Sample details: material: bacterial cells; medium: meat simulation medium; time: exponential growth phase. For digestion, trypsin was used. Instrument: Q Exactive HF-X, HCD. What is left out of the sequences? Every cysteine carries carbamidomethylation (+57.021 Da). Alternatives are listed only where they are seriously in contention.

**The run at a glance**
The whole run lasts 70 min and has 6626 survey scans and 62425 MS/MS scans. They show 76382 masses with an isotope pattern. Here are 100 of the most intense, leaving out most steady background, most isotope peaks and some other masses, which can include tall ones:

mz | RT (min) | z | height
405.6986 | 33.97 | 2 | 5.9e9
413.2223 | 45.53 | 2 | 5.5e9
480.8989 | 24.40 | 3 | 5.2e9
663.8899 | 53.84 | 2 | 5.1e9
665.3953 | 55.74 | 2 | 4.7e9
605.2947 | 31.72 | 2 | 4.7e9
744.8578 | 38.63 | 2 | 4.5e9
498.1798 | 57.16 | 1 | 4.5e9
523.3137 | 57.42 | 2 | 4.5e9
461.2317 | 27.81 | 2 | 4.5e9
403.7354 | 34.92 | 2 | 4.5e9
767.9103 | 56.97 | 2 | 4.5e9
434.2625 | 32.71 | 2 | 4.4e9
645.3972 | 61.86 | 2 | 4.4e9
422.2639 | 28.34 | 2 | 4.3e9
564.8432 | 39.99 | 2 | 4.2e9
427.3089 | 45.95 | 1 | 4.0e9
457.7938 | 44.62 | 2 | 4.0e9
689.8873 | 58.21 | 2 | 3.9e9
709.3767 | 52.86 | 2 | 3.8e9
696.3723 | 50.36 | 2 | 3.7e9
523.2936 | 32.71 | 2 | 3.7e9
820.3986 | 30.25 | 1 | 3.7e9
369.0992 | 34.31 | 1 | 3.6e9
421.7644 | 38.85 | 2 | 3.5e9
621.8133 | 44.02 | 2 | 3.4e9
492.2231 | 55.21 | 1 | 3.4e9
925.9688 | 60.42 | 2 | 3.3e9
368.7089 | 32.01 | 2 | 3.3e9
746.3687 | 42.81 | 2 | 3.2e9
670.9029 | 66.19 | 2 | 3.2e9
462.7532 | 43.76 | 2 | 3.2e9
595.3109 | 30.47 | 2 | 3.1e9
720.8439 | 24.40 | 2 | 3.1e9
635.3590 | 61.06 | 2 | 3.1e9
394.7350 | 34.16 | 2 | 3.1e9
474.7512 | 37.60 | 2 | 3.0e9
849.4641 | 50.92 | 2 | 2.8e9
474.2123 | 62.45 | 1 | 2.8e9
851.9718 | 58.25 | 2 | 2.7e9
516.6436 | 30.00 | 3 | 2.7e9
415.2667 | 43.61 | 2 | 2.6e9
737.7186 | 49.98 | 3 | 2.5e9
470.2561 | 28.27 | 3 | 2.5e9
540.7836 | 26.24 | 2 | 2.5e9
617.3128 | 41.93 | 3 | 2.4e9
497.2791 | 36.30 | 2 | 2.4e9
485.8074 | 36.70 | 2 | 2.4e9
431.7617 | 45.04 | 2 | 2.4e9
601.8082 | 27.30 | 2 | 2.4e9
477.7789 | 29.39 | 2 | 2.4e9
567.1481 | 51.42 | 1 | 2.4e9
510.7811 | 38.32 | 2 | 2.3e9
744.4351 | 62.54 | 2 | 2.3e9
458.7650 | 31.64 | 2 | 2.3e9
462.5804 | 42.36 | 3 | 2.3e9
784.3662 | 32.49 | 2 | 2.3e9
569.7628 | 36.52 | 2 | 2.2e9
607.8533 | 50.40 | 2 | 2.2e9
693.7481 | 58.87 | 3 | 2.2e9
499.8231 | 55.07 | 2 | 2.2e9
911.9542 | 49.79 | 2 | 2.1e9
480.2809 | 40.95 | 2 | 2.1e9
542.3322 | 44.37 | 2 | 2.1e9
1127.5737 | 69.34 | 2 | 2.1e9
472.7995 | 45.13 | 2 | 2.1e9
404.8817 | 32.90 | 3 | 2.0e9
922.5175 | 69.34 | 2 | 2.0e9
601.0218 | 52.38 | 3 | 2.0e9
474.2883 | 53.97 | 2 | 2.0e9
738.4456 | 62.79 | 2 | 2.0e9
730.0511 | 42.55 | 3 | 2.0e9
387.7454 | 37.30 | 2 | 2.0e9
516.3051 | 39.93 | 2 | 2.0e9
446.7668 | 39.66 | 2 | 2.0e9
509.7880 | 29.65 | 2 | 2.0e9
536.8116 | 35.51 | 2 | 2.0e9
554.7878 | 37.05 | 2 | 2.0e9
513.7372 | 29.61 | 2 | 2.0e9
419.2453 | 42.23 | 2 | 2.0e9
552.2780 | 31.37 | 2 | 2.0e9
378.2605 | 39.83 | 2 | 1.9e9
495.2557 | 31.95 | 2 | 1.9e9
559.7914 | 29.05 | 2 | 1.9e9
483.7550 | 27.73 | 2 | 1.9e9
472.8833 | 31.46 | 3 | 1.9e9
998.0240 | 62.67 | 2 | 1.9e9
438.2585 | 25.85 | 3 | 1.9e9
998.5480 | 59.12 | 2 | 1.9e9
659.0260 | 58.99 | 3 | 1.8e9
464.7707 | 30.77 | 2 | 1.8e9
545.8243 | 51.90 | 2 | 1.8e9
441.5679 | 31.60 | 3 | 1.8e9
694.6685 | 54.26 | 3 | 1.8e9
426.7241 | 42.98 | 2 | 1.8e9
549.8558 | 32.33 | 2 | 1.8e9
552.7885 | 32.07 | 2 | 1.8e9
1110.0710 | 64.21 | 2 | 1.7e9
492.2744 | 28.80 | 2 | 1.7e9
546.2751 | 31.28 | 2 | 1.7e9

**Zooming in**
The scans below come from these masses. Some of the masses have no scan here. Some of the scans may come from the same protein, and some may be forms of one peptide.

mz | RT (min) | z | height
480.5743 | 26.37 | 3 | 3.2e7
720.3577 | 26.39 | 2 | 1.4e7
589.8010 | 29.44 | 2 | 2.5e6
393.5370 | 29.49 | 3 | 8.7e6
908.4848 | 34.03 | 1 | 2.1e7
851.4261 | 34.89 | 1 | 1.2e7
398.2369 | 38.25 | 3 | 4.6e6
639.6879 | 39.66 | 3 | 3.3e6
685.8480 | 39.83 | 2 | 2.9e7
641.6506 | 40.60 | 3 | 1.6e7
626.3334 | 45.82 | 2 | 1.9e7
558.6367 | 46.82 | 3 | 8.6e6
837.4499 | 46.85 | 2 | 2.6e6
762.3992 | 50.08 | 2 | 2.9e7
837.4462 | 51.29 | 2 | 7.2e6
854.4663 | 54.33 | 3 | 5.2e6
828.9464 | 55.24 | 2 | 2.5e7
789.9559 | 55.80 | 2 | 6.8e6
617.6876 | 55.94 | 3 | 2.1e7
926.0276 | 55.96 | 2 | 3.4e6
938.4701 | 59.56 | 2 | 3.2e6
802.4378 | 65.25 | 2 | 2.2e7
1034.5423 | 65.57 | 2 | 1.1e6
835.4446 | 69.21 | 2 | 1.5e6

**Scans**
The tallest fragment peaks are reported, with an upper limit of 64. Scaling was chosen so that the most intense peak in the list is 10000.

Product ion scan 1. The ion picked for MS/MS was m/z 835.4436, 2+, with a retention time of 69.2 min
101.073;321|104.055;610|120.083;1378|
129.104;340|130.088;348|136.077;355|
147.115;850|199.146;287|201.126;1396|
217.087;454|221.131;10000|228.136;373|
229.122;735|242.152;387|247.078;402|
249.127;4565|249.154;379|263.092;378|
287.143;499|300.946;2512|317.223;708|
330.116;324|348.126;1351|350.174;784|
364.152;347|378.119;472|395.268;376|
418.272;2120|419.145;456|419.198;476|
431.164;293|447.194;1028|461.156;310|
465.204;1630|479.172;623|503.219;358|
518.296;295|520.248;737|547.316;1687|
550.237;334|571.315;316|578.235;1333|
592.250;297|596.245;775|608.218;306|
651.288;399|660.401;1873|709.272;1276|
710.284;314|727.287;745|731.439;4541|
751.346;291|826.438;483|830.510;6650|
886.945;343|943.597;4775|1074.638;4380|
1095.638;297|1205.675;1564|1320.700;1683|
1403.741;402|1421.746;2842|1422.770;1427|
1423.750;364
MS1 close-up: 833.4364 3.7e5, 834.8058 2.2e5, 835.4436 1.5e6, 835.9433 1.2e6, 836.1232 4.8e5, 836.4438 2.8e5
Candidates, best first:
* TFTDMMIVALETGLK 0.99
Fragment matches: 104.055 Imm-M, 120.083 Imm-F, 129.104 y1-H2O, 130.088 y1-NH3, 147.115 y1, 221.131 a2, 247.078 internal-DM, 249.127 b2, 263.092 internal-MM, 317.223 y3, 330.116 internal-TDM-H2O, 348.126 internal-TDM, 350.174 b3, 378.119 internal-DMM, 418.272 y4, 447.194 b4-H2O, 465.204 b4, 479.172 internal-TDMM, 547.316 y5, 578.235 b5-H2O, 596.245 b5, 660.401 y6, 709.272 b6-H2O, 727.287 b6, 731.439 y7, 826.438 p-H2O^2+, 830.510 y8, 943.597 y9, 1074.638 y10, 1205.675 y11, 1320.700 y12, 1403.741 y13-H2O, 1421.746 y13

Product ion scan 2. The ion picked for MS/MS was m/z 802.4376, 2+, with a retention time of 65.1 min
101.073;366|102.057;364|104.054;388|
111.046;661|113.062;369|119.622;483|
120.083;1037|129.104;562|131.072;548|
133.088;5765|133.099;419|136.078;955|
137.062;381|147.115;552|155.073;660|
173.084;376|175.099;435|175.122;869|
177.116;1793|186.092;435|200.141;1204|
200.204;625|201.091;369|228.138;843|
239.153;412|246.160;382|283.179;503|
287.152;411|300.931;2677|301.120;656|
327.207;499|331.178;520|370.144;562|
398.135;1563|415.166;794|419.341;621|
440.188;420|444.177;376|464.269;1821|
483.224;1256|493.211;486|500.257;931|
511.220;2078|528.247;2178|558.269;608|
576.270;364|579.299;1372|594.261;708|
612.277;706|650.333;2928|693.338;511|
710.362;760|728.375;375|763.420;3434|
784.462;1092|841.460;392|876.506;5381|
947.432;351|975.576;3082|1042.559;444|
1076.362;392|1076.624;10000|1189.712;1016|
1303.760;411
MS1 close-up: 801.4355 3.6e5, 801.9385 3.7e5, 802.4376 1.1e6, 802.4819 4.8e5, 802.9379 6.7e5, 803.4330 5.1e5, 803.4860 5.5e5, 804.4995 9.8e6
Candidates, best first:
* GGADNITVLLADFAAR 0.99
Fragment matches: 120.083 Imm-F, 175.122 y1, 186.092 b3, 200.141 internal-NI-CO, 228.138 internal-NI, 246.160 y2, 301.120 b4, 398.135 b5-NH3, 415.166 b5, 464.269 y4, 500.257 a6, 511.220 b6-NH3, 528.247 b6, 579.299 y5, 612.277 b7-NH3, 650.333 y6, 710.362 b8-H2O, 728.375 b8, 763.420 y7, 841.460 b9, 876.506 y8, 975.576 y9, 1076.624 y10, 1189.712 y11, 1303.760 y12

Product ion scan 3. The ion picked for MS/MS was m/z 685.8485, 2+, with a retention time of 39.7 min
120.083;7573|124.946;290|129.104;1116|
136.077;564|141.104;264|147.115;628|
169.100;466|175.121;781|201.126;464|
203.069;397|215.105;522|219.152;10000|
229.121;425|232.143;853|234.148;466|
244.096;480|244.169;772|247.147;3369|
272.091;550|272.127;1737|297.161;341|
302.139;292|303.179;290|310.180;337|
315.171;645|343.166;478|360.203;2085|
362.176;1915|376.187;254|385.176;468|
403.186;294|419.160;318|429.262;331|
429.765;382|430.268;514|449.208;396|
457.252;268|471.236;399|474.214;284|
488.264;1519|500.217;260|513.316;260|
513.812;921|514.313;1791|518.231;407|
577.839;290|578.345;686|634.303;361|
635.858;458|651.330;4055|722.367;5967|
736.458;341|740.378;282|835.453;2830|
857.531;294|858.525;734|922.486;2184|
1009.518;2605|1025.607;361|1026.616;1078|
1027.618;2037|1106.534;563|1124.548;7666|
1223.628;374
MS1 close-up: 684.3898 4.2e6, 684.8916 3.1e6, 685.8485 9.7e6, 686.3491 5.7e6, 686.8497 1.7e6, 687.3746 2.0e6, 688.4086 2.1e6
Candidates, best first:
* FVDSSLAYQGAGR 0.99
Fragment matches: 120.083 Imm-F, 136.077 Imm-Y, 175.121 y1, 201.126 internal-SL, 203.069 internal-DS, 215.105 internal-VD, 219.152 a2, 232.143 y2, 247.147 b2, 302.139 internal-VDS, 303.179 y3, 360.203 y4, 362.176 b3, 403.186 internal-DSSL, 449.208 b4, 471.236 y5-NH3, 488.264 y5, 518.231 b5-H2O, 634.303 y6-NH3, 651.330 y6, 722.367 y7, 835.453 y8, 922.486 y9, 1009.518 y10, 1106.534 y11-H2O, 1124.548 y11, 1223.628 y12

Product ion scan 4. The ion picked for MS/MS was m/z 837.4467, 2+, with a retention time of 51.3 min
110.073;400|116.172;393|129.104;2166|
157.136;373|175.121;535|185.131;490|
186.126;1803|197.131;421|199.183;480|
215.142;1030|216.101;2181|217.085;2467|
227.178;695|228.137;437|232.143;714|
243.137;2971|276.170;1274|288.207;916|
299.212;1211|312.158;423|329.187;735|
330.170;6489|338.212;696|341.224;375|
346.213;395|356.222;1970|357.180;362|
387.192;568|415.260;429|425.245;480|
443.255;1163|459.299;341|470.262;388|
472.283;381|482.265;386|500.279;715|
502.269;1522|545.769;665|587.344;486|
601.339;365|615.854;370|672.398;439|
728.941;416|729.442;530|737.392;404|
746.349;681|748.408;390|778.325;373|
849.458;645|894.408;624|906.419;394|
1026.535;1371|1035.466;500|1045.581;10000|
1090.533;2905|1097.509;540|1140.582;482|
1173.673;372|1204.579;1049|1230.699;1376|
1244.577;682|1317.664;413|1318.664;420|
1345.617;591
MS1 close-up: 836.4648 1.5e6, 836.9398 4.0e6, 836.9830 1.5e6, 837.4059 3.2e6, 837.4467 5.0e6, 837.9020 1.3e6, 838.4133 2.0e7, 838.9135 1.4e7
Candidates, best first:
* ELILNPVNTEM[Oxidation]DIR at M+1 0.99
Fragment matches: 175.121 y1, 215.142 a2, 243.137 b2, 288.207 y2, 338.212 b3-H2O, 341.224 internal-ILN, 356.222 b3, 545.769 y9^2+, 894.408 y7, 1026.535 y9-CH4SO, 1090.533 y9, 1140.582 y10-CH4SO, 1204.579 y10, 1317.664 y11, 1318.664 y11 isotope

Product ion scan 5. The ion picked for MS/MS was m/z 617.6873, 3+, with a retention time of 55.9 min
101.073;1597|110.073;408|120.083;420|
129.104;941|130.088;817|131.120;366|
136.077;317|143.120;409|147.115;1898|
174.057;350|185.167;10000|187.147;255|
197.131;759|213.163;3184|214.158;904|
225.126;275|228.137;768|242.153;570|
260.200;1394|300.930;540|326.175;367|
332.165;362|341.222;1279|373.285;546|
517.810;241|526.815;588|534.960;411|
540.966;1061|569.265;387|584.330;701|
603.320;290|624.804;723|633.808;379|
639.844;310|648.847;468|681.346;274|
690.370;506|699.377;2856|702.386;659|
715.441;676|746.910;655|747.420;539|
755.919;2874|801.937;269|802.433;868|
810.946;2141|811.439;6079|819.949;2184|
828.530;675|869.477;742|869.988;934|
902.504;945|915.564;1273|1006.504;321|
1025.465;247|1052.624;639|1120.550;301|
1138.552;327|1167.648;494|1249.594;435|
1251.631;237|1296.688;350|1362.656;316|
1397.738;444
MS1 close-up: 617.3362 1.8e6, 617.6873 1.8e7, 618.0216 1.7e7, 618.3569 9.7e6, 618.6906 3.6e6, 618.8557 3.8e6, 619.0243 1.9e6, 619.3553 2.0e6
Candidates, best first:
* LVQLTEDHSLVNELLK 0.99
Fragment matches: 101.073 Imm-Q, 110.073 Imm-H, 129.104 y1-H2O, 130.088 y1-NH3, 147.115 y1, 185.167 a2, 187.147 y3^2+, 213.163 b2, 214.158 internal-QL-CO, 228.137 internal-VQ, 242.153 internal-QL, 260.200 y2, 341.222 b3, 373.285 y3, 517.810 y9-H2O^2+, 526.815 y9^2+, 584.330 y10^2+, 639.844 y11-H2O^2+, 648.847 y11^2+, 690.370 y12-H2O^2+, 699.377 y12^2+, 715.441 y6, 746.910 y13-H2O^2+, 755.919 y13^2+, 810.946 y14-H2O^2+, 811.439 y14-NH3^2+, 819.949 y14^2+, 828.530 y7, 869.477 y15^2+, 915.564 y8, 1006.504 b9-NH3, 1052.624 y9, 1167.648 y10, 1296.688 y11, 1397.738 y12

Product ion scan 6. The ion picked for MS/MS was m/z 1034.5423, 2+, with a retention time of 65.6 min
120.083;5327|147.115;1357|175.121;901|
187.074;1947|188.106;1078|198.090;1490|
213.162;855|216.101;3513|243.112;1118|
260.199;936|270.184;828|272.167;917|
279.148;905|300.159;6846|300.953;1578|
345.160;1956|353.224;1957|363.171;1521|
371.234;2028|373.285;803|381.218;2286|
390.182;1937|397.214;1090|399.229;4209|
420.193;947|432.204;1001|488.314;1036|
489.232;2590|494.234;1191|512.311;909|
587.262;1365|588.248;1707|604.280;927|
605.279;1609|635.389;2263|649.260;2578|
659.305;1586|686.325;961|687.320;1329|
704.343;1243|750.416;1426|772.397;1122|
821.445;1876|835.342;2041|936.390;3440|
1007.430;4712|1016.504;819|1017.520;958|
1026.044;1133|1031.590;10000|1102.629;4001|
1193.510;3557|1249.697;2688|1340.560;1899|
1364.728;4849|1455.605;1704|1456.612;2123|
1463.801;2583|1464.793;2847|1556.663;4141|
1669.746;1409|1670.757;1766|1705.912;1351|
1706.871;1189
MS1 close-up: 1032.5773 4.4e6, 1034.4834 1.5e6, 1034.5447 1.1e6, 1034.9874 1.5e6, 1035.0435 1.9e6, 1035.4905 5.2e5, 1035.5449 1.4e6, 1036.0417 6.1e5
Candidates, best first:
* NTFGGQVDFAPIADFDLLK 0.99
Fragment matches: 120.083 Imm-F, 147.115 y1, 188.106 a2, 198.090 b2-H2O, 216.101 b2, 243.112 internal-GGQ, 260.199 y2, 345.160 b3-H2O, 353.224 internal-APIA, 363.171 b3, 373.285 y3, 390.182 internal-FGGQ, 397.214 internal-PIAD, 420.193 b4, 488.314 y4, 587.262 b6-H2O, 588.248 b6-NH3, 605.279 b6, 635.389 y5, 686.325 b7-H2O, 687.320 b7-NH3, 704.343 b7, 750.416 y6, 821.445 y7, 1031.590 y9, 1102.629 y10, 1249.697 y11, 1364.728 y12, 1463.801 y13, 1464.793 y13 isotope, 1705.912 y16
Likely co-fragmented peptide: EGLVITDFWATWCGPCR, 2+, precursor 1034.49. Ions: 175.121 y1, 187.074 b2, 300.159 b3, 399.229 b4, 489.232 y4, 512.311 b5, 649.260 y5, 835.342 y6, 936.390 y7, 1007.430 y8, 1193.510 y9, 1455.605 y11, 1556.663 y12, 1669.746 y13

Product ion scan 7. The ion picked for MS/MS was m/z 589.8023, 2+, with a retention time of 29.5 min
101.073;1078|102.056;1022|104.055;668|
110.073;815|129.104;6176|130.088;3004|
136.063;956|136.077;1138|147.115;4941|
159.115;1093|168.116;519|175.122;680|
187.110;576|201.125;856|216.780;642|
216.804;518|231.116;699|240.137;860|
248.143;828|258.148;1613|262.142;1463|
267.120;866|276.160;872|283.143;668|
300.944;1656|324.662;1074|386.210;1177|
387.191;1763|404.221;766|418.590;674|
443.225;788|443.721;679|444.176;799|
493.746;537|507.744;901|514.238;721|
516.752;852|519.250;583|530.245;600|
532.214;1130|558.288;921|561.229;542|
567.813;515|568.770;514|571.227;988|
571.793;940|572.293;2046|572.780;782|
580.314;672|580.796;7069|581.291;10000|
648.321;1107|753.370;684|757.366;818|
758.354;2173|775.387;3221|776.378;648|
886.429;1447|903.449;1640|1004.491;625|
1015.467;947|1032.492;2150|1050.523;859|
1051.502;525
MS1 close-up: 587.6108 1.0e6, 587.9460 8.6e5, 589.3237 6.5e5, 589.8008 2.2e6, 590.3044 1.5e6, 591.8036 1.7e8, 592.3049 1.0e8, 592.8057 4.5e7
Candidates, best first:
* QFDRLDQEK 0.99
Fragment matches: 101.073 a1, 102.056 Imm-E, 129.104 y1-H2O, 130.088 y1-NH3, 147.115 y1, 248.143 a2, 258.148 y2-H2O, 276.160 y2, 386.210 y3-H2O, 387.191 y3-NH3, 404.221 y3, 443.225 b7-H2O^2+, 443.721 y7-NH3^2+, 507.744 b8-H2O^2+, 516.752 b8^2+, 519.250 y4, 530.245 b4-NH3, 580.796 p-H2O^2+, 581.291 p-NH3^2+, 758.354 b6-NH3, 775.387 b6, 903.449 b7, 1004.491 a8, 1015.467 b8-NH3, 1032.492 b8

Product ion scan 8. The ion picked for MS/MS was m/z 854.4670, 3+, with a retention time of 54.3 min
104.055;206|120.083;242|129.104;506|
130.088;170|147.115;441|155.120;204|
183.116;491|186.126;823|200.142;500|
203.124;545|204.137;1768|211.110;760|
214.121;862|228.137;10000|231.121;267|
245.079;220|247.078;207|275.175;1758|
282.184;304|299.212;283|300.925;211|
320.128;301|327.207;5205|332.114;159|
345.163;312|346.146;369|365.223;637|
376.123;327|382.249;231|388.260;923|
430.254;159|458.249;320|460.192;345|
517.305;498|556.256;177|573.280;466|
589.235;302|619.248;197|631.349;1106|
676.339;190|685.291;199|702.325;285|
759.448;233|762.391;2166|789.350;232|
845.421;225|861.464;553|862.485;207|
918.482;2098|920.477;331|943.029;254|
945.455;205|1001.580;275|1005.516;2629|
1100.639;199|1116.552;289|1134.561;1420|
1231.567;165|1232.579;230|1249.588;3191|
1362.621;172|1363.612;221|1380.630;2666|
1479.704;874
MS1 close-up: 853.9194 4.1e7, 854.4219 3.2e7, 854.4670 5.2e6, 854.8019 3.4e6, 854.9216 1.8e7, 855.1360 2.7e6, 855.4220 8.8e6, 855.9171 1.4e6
Candidates, best first: not identified

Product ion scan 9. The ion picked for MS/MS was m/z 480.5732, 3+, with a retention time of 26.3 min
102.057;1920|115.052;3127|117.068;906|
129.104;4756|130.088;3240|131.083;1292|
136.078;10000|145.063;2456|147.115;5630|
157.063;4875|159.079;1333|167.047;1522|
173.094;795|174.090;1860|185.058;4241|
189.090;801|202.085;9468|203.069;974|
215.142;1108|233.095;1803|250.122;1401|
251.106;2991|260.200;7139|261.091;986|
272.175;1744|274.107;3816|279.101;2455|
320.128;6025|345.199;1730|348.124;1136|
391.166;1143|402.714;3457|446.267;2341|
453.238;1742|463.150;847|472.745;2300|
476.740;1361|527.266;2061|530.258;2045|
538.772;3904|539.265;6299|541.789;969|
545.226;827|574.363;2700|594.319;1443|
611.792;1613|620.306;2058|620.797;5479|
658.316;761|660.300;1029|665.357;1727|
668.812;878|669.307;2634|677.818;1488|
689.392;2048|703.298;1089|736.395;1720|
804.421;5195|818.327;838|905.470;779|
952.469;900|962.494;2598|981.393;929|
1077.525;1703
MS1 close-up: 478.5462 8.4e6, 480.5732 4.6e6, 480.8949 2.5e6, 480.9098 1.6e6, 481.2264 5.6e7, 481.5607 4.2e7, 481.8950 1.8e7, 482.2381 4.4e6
Candidates, best first:
* SGEITSEAAANHPR 0.90
Fragment matches: 102.057 Imm-E, 117.068 a2, 145.063 b2, 272.175 y2, 274.107 b3, 476.740 y9^2+, 527.266 y10^2+, 594.319 y5, 665.357 y6, 736.395 y7, 952.469 y9

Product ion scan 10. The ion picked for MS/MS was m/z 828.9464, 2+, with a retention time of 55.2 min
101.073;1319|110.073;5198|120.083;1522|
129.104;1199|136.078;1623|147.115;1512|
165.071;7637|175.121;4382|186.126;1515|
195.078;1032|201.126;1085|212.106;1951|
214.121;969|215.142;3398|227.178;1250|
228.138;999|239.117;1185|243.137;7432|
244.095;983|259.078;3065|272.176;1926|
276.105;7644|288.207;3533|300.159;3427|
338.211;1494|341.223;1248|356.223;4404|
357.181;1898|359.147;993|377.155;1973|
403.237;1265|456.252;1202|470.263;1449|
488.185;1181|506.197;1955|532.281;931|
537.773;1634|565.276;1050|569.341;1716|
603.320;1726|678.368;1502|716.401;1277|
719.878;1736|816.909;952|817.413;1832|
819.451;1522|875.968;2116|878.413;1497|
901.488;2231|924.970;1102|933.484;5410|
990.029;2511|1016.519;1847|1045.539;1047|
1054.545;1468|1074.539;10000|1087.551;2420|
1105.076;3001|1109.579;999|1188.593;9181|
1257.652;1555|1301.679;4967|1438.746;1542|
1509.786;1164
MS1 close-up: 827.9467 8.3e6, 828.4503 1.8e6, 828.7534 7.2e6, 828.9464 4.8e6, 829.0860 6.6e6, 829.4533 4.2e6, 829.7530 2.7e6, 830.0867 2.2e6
Candidates, best first:
* ELILNPVNTEMDIR 0.98
Fragment matches: 175.121 y1, 215.142 a2, 243.137 b2, 288.207 y2, 338.211 b3-H2O, 341.223 internal-ILN, 356.223 b3, 403.237 y3, 537.773 y9^2+, 878.413 y7, 1074.539 y9, 1188.593 y10, 1301.679 y11

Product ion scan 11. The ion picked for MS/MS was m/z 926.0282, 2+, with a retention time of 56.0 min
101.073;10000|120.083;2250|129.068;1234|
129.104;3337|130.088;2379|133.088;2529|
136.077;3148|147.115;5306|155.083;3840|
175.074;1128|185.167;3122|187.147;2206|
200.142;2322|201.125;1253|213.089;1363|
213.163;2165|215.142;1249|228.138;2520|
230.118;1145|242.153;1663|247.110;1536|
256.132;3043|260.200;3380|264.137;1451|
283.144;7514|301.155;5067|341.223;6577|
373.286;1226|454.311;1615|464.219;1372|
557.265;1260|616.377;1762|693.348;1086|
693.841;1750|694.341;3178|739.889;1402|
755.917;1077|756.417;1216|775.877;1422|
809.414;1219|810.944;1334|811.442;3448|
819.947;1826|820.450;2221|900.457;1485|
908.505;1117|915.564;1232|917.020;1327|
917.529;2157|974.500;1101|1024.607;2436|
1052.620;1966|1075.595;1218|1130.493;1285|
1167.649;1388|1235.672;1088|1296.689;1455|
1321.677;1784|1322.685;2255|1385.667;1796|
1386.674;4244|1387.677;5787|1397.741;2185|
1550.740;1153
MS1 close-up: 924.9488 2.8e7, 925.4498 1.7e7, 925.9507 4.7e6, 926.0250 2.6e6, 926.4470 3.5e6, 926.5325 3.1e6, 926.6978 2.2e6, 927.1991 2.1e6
Same neutral mass as scan 5, in a different charge state and at about the same time. The peaks in common include scan 5's y3, y8, y9, y10, y11, y12, y13^2+ and y14^2+.
Candidates, best first:
* LVQLTEDHSLVNELLK 0.99
Fragment matches: 101.073 Imm-Q, 129.104 y1-H2O, 130.088 y1-NH3, 147.115 y1, 185.167 a2, 213.163 b2, 260.200 y2, 341.223 b3, 373.286 y3, 454.311 b4, 616.377 y5, 739.889 b13^2+, 755.917 y13^2+, 756.417 y13^2+ isotope, 810.944 y14-H2O^2+, 811.442 y14-NH3^2+, 819.947 y14^2+, 820.450 y14^2+ isotope, 915.564 y8, 917.020 p-H2O^2+, 917.529 p-H2O^2+ isotope, 1052.620 y9, 1167.649 y10, 1235.672 b11, 1296.689 y11, 1397.741 y12

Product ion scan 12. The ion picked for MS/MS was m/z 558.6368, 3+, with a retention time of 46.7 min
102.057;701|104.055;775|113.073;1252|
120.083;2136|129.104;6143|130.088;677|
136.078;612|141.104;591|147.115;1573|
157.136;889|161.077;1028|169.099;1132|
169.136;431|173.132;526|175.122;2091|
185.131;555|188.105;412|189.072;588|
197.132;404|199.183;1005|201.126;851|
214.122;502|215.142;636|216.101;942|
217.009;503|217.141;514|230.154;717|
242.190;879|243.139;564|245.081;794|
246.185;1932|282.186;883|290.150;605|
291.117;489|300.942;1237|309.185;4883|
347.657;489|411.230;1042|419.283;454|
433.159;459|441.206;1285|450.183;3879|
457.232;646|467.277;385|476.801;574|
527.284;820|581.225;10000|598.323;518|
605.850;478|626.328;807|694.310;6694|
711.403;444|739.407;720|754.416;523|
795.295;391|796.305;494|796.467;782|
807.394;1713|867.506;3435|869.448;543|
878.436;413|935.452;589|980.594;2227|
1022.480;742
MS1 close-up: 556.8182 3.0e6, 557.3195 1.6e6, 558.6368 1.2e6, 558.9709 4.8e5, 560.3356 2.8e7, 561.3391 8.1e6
Candidates, best first:
* IKPALESGALLMCDR 0.99
Fragment matches: 102.057 Imm-E, 104.055 Imm-M, 141.104 internal-PA-CO, 157.136 internal-AL-CO, 169.099 internal-PA, 175.122 y1, 185.131 internal-AL, 197.132 b4-NH3^2+, 215.142 internal-LE-CO, 216.101 internal-SGA, 242.190 b2, 243.139 internal-LE, 282.186 internal-PAL, 290.150 y2, 291.117 y4^2+, 347.657 y5^2+, 411.230 internal-PALE, 433.159 y3-NH3, 450.183 y3, 581.225 y4, 694.310 y5, 796.467 b8, 807.394 y6, 867.506 b9, 878.436 y7, 935.452 y8, 980.594 b10, 1022.480 y9

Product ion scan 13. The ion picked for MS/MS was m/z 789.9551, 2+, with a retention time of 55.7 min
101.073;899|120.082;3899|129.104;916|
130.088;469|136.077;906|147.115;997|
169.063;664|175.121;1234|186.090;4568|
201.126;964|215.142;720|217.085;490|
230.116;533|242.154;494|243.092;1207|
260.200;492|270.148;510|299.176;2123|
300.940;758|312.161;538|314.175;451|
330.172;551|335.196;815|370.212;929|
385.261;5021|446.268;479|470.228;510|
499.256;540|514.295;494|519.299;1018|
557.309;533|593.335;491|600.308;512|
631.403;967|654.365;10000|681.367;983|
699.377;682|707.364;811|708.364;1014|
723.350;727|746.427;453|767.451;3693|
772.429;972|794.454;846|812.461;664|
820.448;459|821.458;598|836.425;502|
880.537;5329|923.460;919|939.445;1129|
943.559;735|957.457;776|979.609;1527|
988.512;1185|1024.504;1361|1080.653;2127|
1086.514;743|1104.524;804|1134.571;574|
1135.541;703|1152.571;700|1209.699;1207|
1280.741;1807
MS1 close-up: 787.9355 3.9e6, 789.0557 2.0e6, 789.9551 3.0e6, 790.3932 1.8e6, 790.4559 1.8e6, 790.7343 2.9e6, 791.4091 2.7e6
Candidates, best first:
* GQIAETVLLPGDPLR 0.99
Fragment matches: 101.073 Imm-Q, 169.063 b2-NH3, 175.121 y1, 186.090 b2, 201.126 internal-TV, 242.154 internal-QI, 299.176 b3, 312.161 internal-ETV-H2O, 314.175 internal-IAE, 330.172 internal-ETV, 370.212 b4, 385.261 y3, 499.256 b5, 557.309 y5, 600.308 b6, 654.365 y6, 681.367 b7-H2O, 699.377 b7, 767.451 y7, 794.454 b8-H2O, 812.461 b8, 880.537 y8, 979.609 y9, 1080.653 y10, 1209.699 y11, 1280.741 y12
Likely co-fragmented peptide: GAHLSAGEFSFIQTSQDFGELK, 3+, precursor 790.40. Ions: 147.115 y1, 260.200 y2, 446.268 y4, 593.335 y5, 708.364 y6, 723.350 b8, 836.425 y7, 923.460 y8, 957.457 b10, 1024.504 y9, 1104.524 b11, 1152.571 y10

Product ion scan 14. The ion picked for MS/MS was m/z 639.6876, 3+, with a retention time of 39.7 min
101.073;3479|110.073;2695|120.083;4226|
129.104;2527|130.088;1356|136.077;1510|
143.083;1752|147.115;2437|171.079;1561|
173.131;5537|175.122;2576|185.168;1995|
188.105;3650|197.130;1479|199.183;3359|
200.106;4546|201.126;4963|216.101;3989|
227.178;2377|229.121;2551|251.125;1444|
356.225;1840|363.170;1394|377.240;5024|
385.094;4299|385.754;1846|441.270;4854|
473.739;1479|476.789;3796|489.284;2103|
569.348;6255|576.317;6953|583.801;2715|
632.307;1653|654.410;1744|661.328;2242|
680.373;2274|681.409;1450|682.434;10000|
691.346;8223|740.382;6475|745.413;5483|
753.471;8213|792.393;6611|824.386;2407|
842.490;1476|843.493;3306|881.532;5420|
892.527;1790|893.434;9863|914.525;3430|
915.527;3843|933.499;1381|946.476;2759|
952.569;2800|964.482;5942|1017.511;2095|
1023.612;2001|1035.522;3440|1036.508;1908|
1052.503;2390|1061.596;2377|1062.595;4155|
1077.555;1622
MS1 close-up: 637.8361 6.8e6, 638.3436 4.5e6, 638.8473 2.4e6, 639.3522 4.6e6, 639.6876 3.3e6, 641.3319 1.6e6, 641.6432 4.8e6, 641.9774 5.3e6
Candidates, best first:
* VRDVVLAQAATTDSSINR at M+1 0.99
Fragment matches: 101.073 Imm-Q, 120.083 b2-NH3^2+, 143.083 internal-AA, 173.131 internal-SI-CO, 175.122 y1, 200.106 internal-AQ, 201.126 internal-SI, 377.240 b7^2+, 441.270 b8^2+, 473.739 y9-H2O^2+, 476.789 b9^2+, 489.284 y4, 569.348 b5, 576.317 y5, 682.434 b6, 691.346 y6, 753.471 b7, 792.393 y7, 881.532 b8, 946.476 y9-H2O, 952.569 b9, 964.482 y9, 1017.511 y10-H2O, 1023.612 b10, 1035.522 y10

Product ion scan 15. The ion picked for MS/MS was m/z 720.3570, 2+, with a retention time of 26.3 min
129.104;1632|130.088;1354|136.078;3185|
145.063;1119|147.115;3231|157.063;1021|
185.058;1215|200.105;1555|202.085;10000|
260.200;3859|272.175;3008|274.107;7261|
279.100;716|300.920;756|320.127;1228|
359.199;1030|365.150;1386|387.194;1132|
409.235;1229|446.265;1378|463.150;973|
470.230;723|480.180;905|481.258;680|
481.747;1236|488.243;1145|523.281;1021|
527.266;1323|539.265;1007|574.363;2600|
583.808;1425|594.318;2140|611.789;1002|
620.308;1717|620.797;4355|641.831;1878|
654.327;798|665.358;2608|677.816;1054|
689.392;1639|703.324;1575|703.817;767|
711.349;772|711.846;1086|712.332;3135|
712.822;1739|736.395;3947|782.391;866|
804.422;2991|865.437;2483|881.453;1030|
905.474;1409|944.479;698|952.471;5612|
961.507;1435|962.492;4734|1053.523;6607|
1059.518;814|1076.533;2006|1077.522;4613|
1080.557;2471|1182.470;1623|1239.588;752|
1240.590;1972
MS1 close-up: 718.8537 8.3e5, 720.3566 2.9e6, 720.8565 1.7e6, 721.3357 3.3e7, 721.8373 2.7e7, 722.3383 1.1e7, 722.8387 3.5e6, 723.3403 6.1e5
Same neutral mass as scan 9, in a different charge state and at about the same time. The peaks in common include scan 9's b2, b3, y2, y5, y6, y7, y9 and y10^2+.
Candidates, best first:
* SGEITSEAAANHPR 0.99
Fragment matches: 145.063 b2, 272.175 y2, 274.107 b3, 359.199 a4, 387.194 b4, 409.235 y3, 470.230 b5-H2O, 488.243 b5, 523.281 y4, 527.266 y10^2+, 583.808 y11^2+, 594.318 y5, 665.358 y6, 711.349 p-H2O^2+, 711.846 p-NH3^2+, 736.395 y7, 865.437 y8, 952.471 y9, 1053.523 y10
Likely co-fragmented peptide: SNYDGTNDKGEIK, 2+, precursor 720.84. Ions: 147.115 y1, 202.085 b2, 260.200 y2, 365.150 b3, 446.265 y4, 480.180 b4, 574.363 y5, 689.392 y6, 961.507 y9, 1076.533 y10

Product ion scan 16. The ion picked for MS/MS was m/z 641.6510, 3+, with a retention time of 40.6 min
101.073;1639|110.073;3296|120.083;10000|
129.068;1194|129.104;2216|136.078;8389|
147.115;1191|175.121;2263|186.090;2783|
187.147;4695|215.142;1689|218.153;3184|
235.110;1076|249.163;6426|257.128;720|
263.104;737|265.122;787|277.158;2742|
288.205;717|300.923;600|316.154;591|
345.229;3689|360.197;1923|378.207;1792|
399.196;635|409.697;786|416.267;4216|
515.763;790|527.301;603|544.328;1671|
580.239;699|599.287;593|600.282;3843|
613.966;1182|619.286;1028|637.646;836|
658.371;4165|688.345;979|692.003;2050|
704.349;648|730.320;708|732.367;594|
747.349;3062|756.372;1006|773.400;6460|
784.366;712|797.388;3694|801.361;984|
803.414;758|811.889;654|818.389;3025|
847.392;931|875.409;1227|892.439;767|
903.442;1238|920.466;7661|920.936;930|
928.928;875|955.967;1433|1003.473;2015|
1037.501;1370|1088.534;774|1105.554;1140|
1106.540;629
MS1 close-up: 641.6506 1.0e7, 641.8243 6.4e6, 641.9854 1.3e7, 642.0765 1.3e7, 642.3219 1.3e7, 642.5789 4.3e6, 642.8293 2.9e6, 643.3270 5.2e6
Candidates, best first:
* KNNQDFAGQFDNQAGLR 0.99
Fragment matches: 101.073 Imm-Q, 120.083 Imm-F, 129.068 internal-AG, 175.121 y1, 186.090 internal-GQ, 235.110 internal-DF-CO, 257.128 internal-AGQ, 263.104 internal-DF, 288.205 y2, 345.229 y3, 409.697 b7^2+, 416.267 y4, 515.763 y9-H2O^2+, 527.301 y5-NH3, 544.328 y5, 600.282 b5, 658.371 y6, 730.320 b6-NH3, 747.349 b6, 756.372 y7-NH3, 773.400 y7, 801.361 b7-NH3, 818.389 b7, 875.409 b8, 903.442 y8-NH3, 920.466 y8, 1003.473 b9, 1088.534 y10-NH3, 1105.554 y10

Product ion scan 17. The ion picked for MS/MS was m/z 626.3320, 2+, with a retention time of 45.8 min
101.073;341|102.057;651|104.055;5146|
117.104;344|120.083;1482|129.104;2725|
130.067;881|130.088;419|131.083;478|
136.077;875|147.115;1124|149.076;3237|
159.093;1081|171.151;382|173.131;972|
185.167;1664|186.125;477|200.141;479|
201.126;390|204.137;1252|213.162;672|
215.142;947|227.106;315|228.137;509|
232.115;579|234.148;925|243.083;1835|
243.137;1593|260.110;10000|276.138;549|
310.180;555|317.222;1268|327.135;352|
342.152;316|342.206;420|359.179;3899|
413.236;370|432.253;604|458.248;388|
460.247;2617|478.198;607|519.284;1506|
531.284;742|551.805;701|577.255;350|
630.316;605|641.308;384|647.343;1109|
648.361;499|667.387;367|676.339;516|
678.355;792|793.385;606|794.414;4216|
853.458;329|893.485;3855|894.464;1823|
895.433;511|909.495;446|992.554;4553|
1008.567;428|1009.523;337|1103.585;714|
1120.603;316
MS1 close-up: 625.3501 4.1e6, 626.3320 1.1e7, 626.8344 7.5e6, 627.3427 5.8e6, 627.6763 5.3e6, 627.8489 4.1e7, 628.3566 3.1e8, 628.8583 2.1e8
Candidates, best first:
* MQVVFQSDIGK 0.99
Fragment matches: 101.073 Imm-Q, 104.055 Imm-M, 120.083 Imm-F, 129.104 y1-H2O, 130.088 y1-NH3, 147.115 y1, 186.125 y2-H2O, 200.141 internal-QV-CO, 204.137 y2, 228.137 internal-QV, 232.115 a2, 243.083 b2-NH3, 260.110 b2, 276.138 internal-FQ, 317.222 y3, 342.152 b3-NH3, 359.179 b3, 432.253 y4, 458.248 b4, 478.198 internal-FQSD, 519.284 y5, 551.805 y10-H2O^2+, 630.316 y6-NH3, 647.343 y6, 794.414 y7, 893.485 y8, 992.554 y9, 1103.585 y10-NH3

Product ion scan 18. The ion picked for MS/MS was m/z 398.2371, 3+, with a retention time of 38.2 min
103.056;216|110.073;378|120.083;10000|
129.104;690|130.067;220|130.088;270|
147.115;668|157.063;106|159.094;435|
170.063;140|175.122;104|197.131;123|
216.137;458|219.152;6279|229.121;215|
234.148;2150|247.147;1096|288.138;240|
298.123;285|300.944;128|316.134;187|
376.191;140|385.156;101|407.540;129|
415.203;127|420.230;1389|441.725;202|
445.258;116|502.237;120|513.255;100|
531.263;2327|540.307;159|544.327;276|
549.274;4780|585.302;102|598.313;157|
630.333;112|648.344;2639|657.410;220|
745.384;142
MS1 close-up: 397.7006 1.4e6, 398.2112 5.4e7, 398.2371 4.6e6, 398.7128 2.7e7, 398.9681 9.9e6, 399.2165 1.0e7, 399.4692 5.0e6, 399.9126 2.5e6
Candidates, best first:
* IADVHIVGNVR 0.90
Fragment matches: 110.073 Imm-H, 175.122 y1, 445.258 y4, 540.307 y10^2+, 544.327 y5, 657.410 y6

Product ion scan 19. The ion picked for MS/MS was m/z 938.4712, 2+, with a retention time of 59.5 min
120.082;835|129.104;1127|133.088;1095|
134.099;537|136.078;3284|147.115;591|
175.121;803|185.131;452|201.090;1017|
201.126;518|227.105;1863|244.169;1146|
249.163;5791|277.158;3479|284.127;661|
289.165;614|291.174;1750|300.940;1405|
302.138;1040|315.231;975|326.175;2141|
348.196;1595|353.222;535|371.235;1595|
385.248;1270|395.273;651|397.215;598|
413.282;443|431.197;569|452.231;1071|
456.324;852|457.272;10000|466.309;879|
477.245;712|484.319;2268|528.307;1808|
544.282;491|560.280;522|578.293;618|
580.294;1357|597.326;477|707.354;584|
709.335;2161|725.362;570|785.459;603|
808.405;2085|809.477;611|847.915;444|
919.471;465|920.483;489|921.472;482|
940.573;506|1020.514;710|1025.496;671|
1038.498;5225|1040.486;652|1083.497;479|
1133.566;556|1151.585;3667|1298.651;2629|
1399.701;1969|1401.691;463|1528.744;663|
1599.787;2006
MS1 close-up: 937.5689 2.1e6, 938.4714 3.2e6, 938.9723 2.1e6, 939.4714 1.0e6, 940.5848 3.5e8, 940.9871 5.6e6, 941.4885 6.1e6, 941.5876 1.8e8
Candidates, best first:
* YIAETFLTEVEQYNR 0.99
Fragment matches: 120.082 Imm-F, 136.078 Imm-Y, 175.121 y1, 185.131 internal-IA, 201.090 internal-AE, 249.163 a2, 277.158 b2, 284.127 internal-AET-H2O, 289.165 y2, 302.138 internal-AET, 348.196 b3, 452.231 y3, 477.245 b4, 560.280 b5-H2O, 578.293 b5, 580.294 y4, 707.354 b6-H2O, 709.335 y5, 725.362 b6, 808.405 y6, 1038.498 y8, 1133.566 y9-H2O, 1151.585 y9, 1298.651 y10, 1399.701 y11, 1528.744 y12, 1599.787 y13

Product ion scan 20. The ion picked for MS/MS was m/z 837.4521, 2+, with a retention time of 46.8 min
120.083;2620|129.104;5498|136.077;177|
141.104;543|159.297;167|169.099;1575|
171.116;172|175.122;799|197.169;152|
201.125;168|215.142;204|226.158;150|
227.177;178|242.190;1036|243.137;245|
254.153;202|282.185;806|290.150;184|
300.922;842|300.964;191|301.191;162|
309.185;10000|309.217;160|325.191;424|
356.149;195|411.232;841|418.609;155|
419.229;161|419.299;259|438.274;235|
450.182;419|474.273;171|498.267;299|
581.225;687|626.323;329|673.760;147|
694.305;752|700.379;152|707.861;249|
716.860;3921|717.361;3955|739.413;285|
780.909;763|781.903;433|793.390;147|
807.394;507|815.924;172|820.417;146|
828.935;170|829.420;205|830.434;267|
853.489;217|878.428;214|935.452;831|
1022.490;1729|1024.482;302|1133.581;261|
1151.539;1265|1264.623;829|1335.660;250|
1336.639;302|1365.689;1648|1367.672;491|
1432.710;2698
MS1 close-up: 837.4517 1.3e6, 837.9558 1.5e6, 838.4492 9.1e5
Same neutral mass as scan 12, at another charge and at about the same time. Recurring here: that scan's y2, y3, y4, y5, y6, y7, y8 and y9.
Candidates, best first:
* IKPALESGALLMCDR 0.99
Fragment matches: 175.122 y1, 242.190 b2, 282.185 internal-PAL, 290.150 y2, 411.232 internal-PALE, 450.182 y3, 498.267 internal-PALES, 581.225 y4, 694.305 y5, 707.861 y13-H2O^2+, 716.860 y13^2+, 717.361 y13^2+ isotope, 780.909 y14^2+, 807.394 y6, 828.935 p-NH3^2+, 878.428 y7, 935.452 y8, 1022.490 y9, 1151.539 y10, 1264.623 y11, 1335.660 y12, 1432.710 y13

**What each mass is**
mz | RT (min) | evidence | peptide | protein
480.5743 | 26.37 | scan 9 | SGEITSEAAANHPR | protein-serine/threonine phosphatase (A0AAW9JXT2)
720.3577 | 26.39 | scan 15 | SGEITSEAAANHPR | protein-serine/threonine phosphatase (A0AAW9JXT2)
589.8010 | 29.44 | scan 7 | QFDRLDQEK | tmk
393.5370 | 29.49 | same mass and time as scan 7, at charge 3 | QFDRLDQEK | tmk
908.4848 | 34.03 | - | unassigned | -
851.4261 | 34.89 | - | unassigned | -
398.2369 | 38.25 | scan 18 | IADVHIVGNVR | Transcriptional regulatory protein (A0AAW9K4Z9)
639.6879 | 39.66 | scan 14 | VRDVVLAQAATTDSSINR at M+1 | deoD
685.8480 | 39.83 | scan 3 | FVDSSLAYQGAGR | tmk
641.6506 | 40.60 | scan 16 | KNNQDFAGQFDNQAGLR | protein-serine/threonine phosphatase (A0AAW9JXT2)
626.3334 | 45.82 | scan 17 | MQVVFQSDIGK | protein-serine/threonine phosphatase (A0AAW9JXT2)
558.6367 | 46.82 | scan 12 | IKPALESGALLMCDR | tmk
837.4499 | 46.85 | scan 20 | IKPALESGALLMCDR | tmk
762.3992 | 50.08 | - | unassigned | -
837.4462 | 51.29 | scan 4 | ELILNPVNTEM[Oxidation]DIR at M+1 | tmk
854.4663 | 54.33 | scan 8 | unassigned | -
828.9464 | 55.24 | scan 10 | ELILNPVNTEMDIR | tmk
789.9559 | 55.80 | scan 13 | GQIAETVLLPGDPLR | deoD
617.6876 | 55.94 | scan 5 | LVQLTEDHSLVNELLK | protein-serine/threonine phosphatase (A0AAW9JXT2)
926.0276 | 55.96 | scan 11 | LVQLTEDHSLVNELLK | protein-serine/threonine phosphatase (A0AAW9JXT2)
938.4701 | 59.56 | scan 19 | YIAETFLTEVEQYNR | deoD
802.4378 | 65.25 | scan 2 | GGADNITVLLADFAAR | protein-serine/threonine phosphatase (A0AAW9JXT2)
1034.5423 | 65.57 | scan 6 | NTFGGQVDFAPIADFDLLK | deoD
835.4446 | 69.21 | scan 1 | TFTDMMIVALETGLK | deoD

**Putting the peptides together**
- Scans 1, 6, 13, 14 and 19: 5 peptides of Purine nucleoside phosphorylase DeoD-type (deoD, A0AAW9K0Y2). These scans cover residues 10-24, 27-41, 100-136 and 220-234 of its 236 residues.
- Scans 2, 5, 9, 11, 15, 16 and 17: 5 peptides of protein-serine/threonine phosphatase (RAK27_17170, A0AAW9JXT2). These scans cover residues 1-11, 14-30, 130-159 and 229-244 of its 247 residues.
- Scans 3, 4, 7, 10, 12 and 20: 4 peptides of Thymidylate kinase (tmk, A0AAW9JV13). These scans cover residues 52-65, 83-110 and 155-163 of its 215 residues.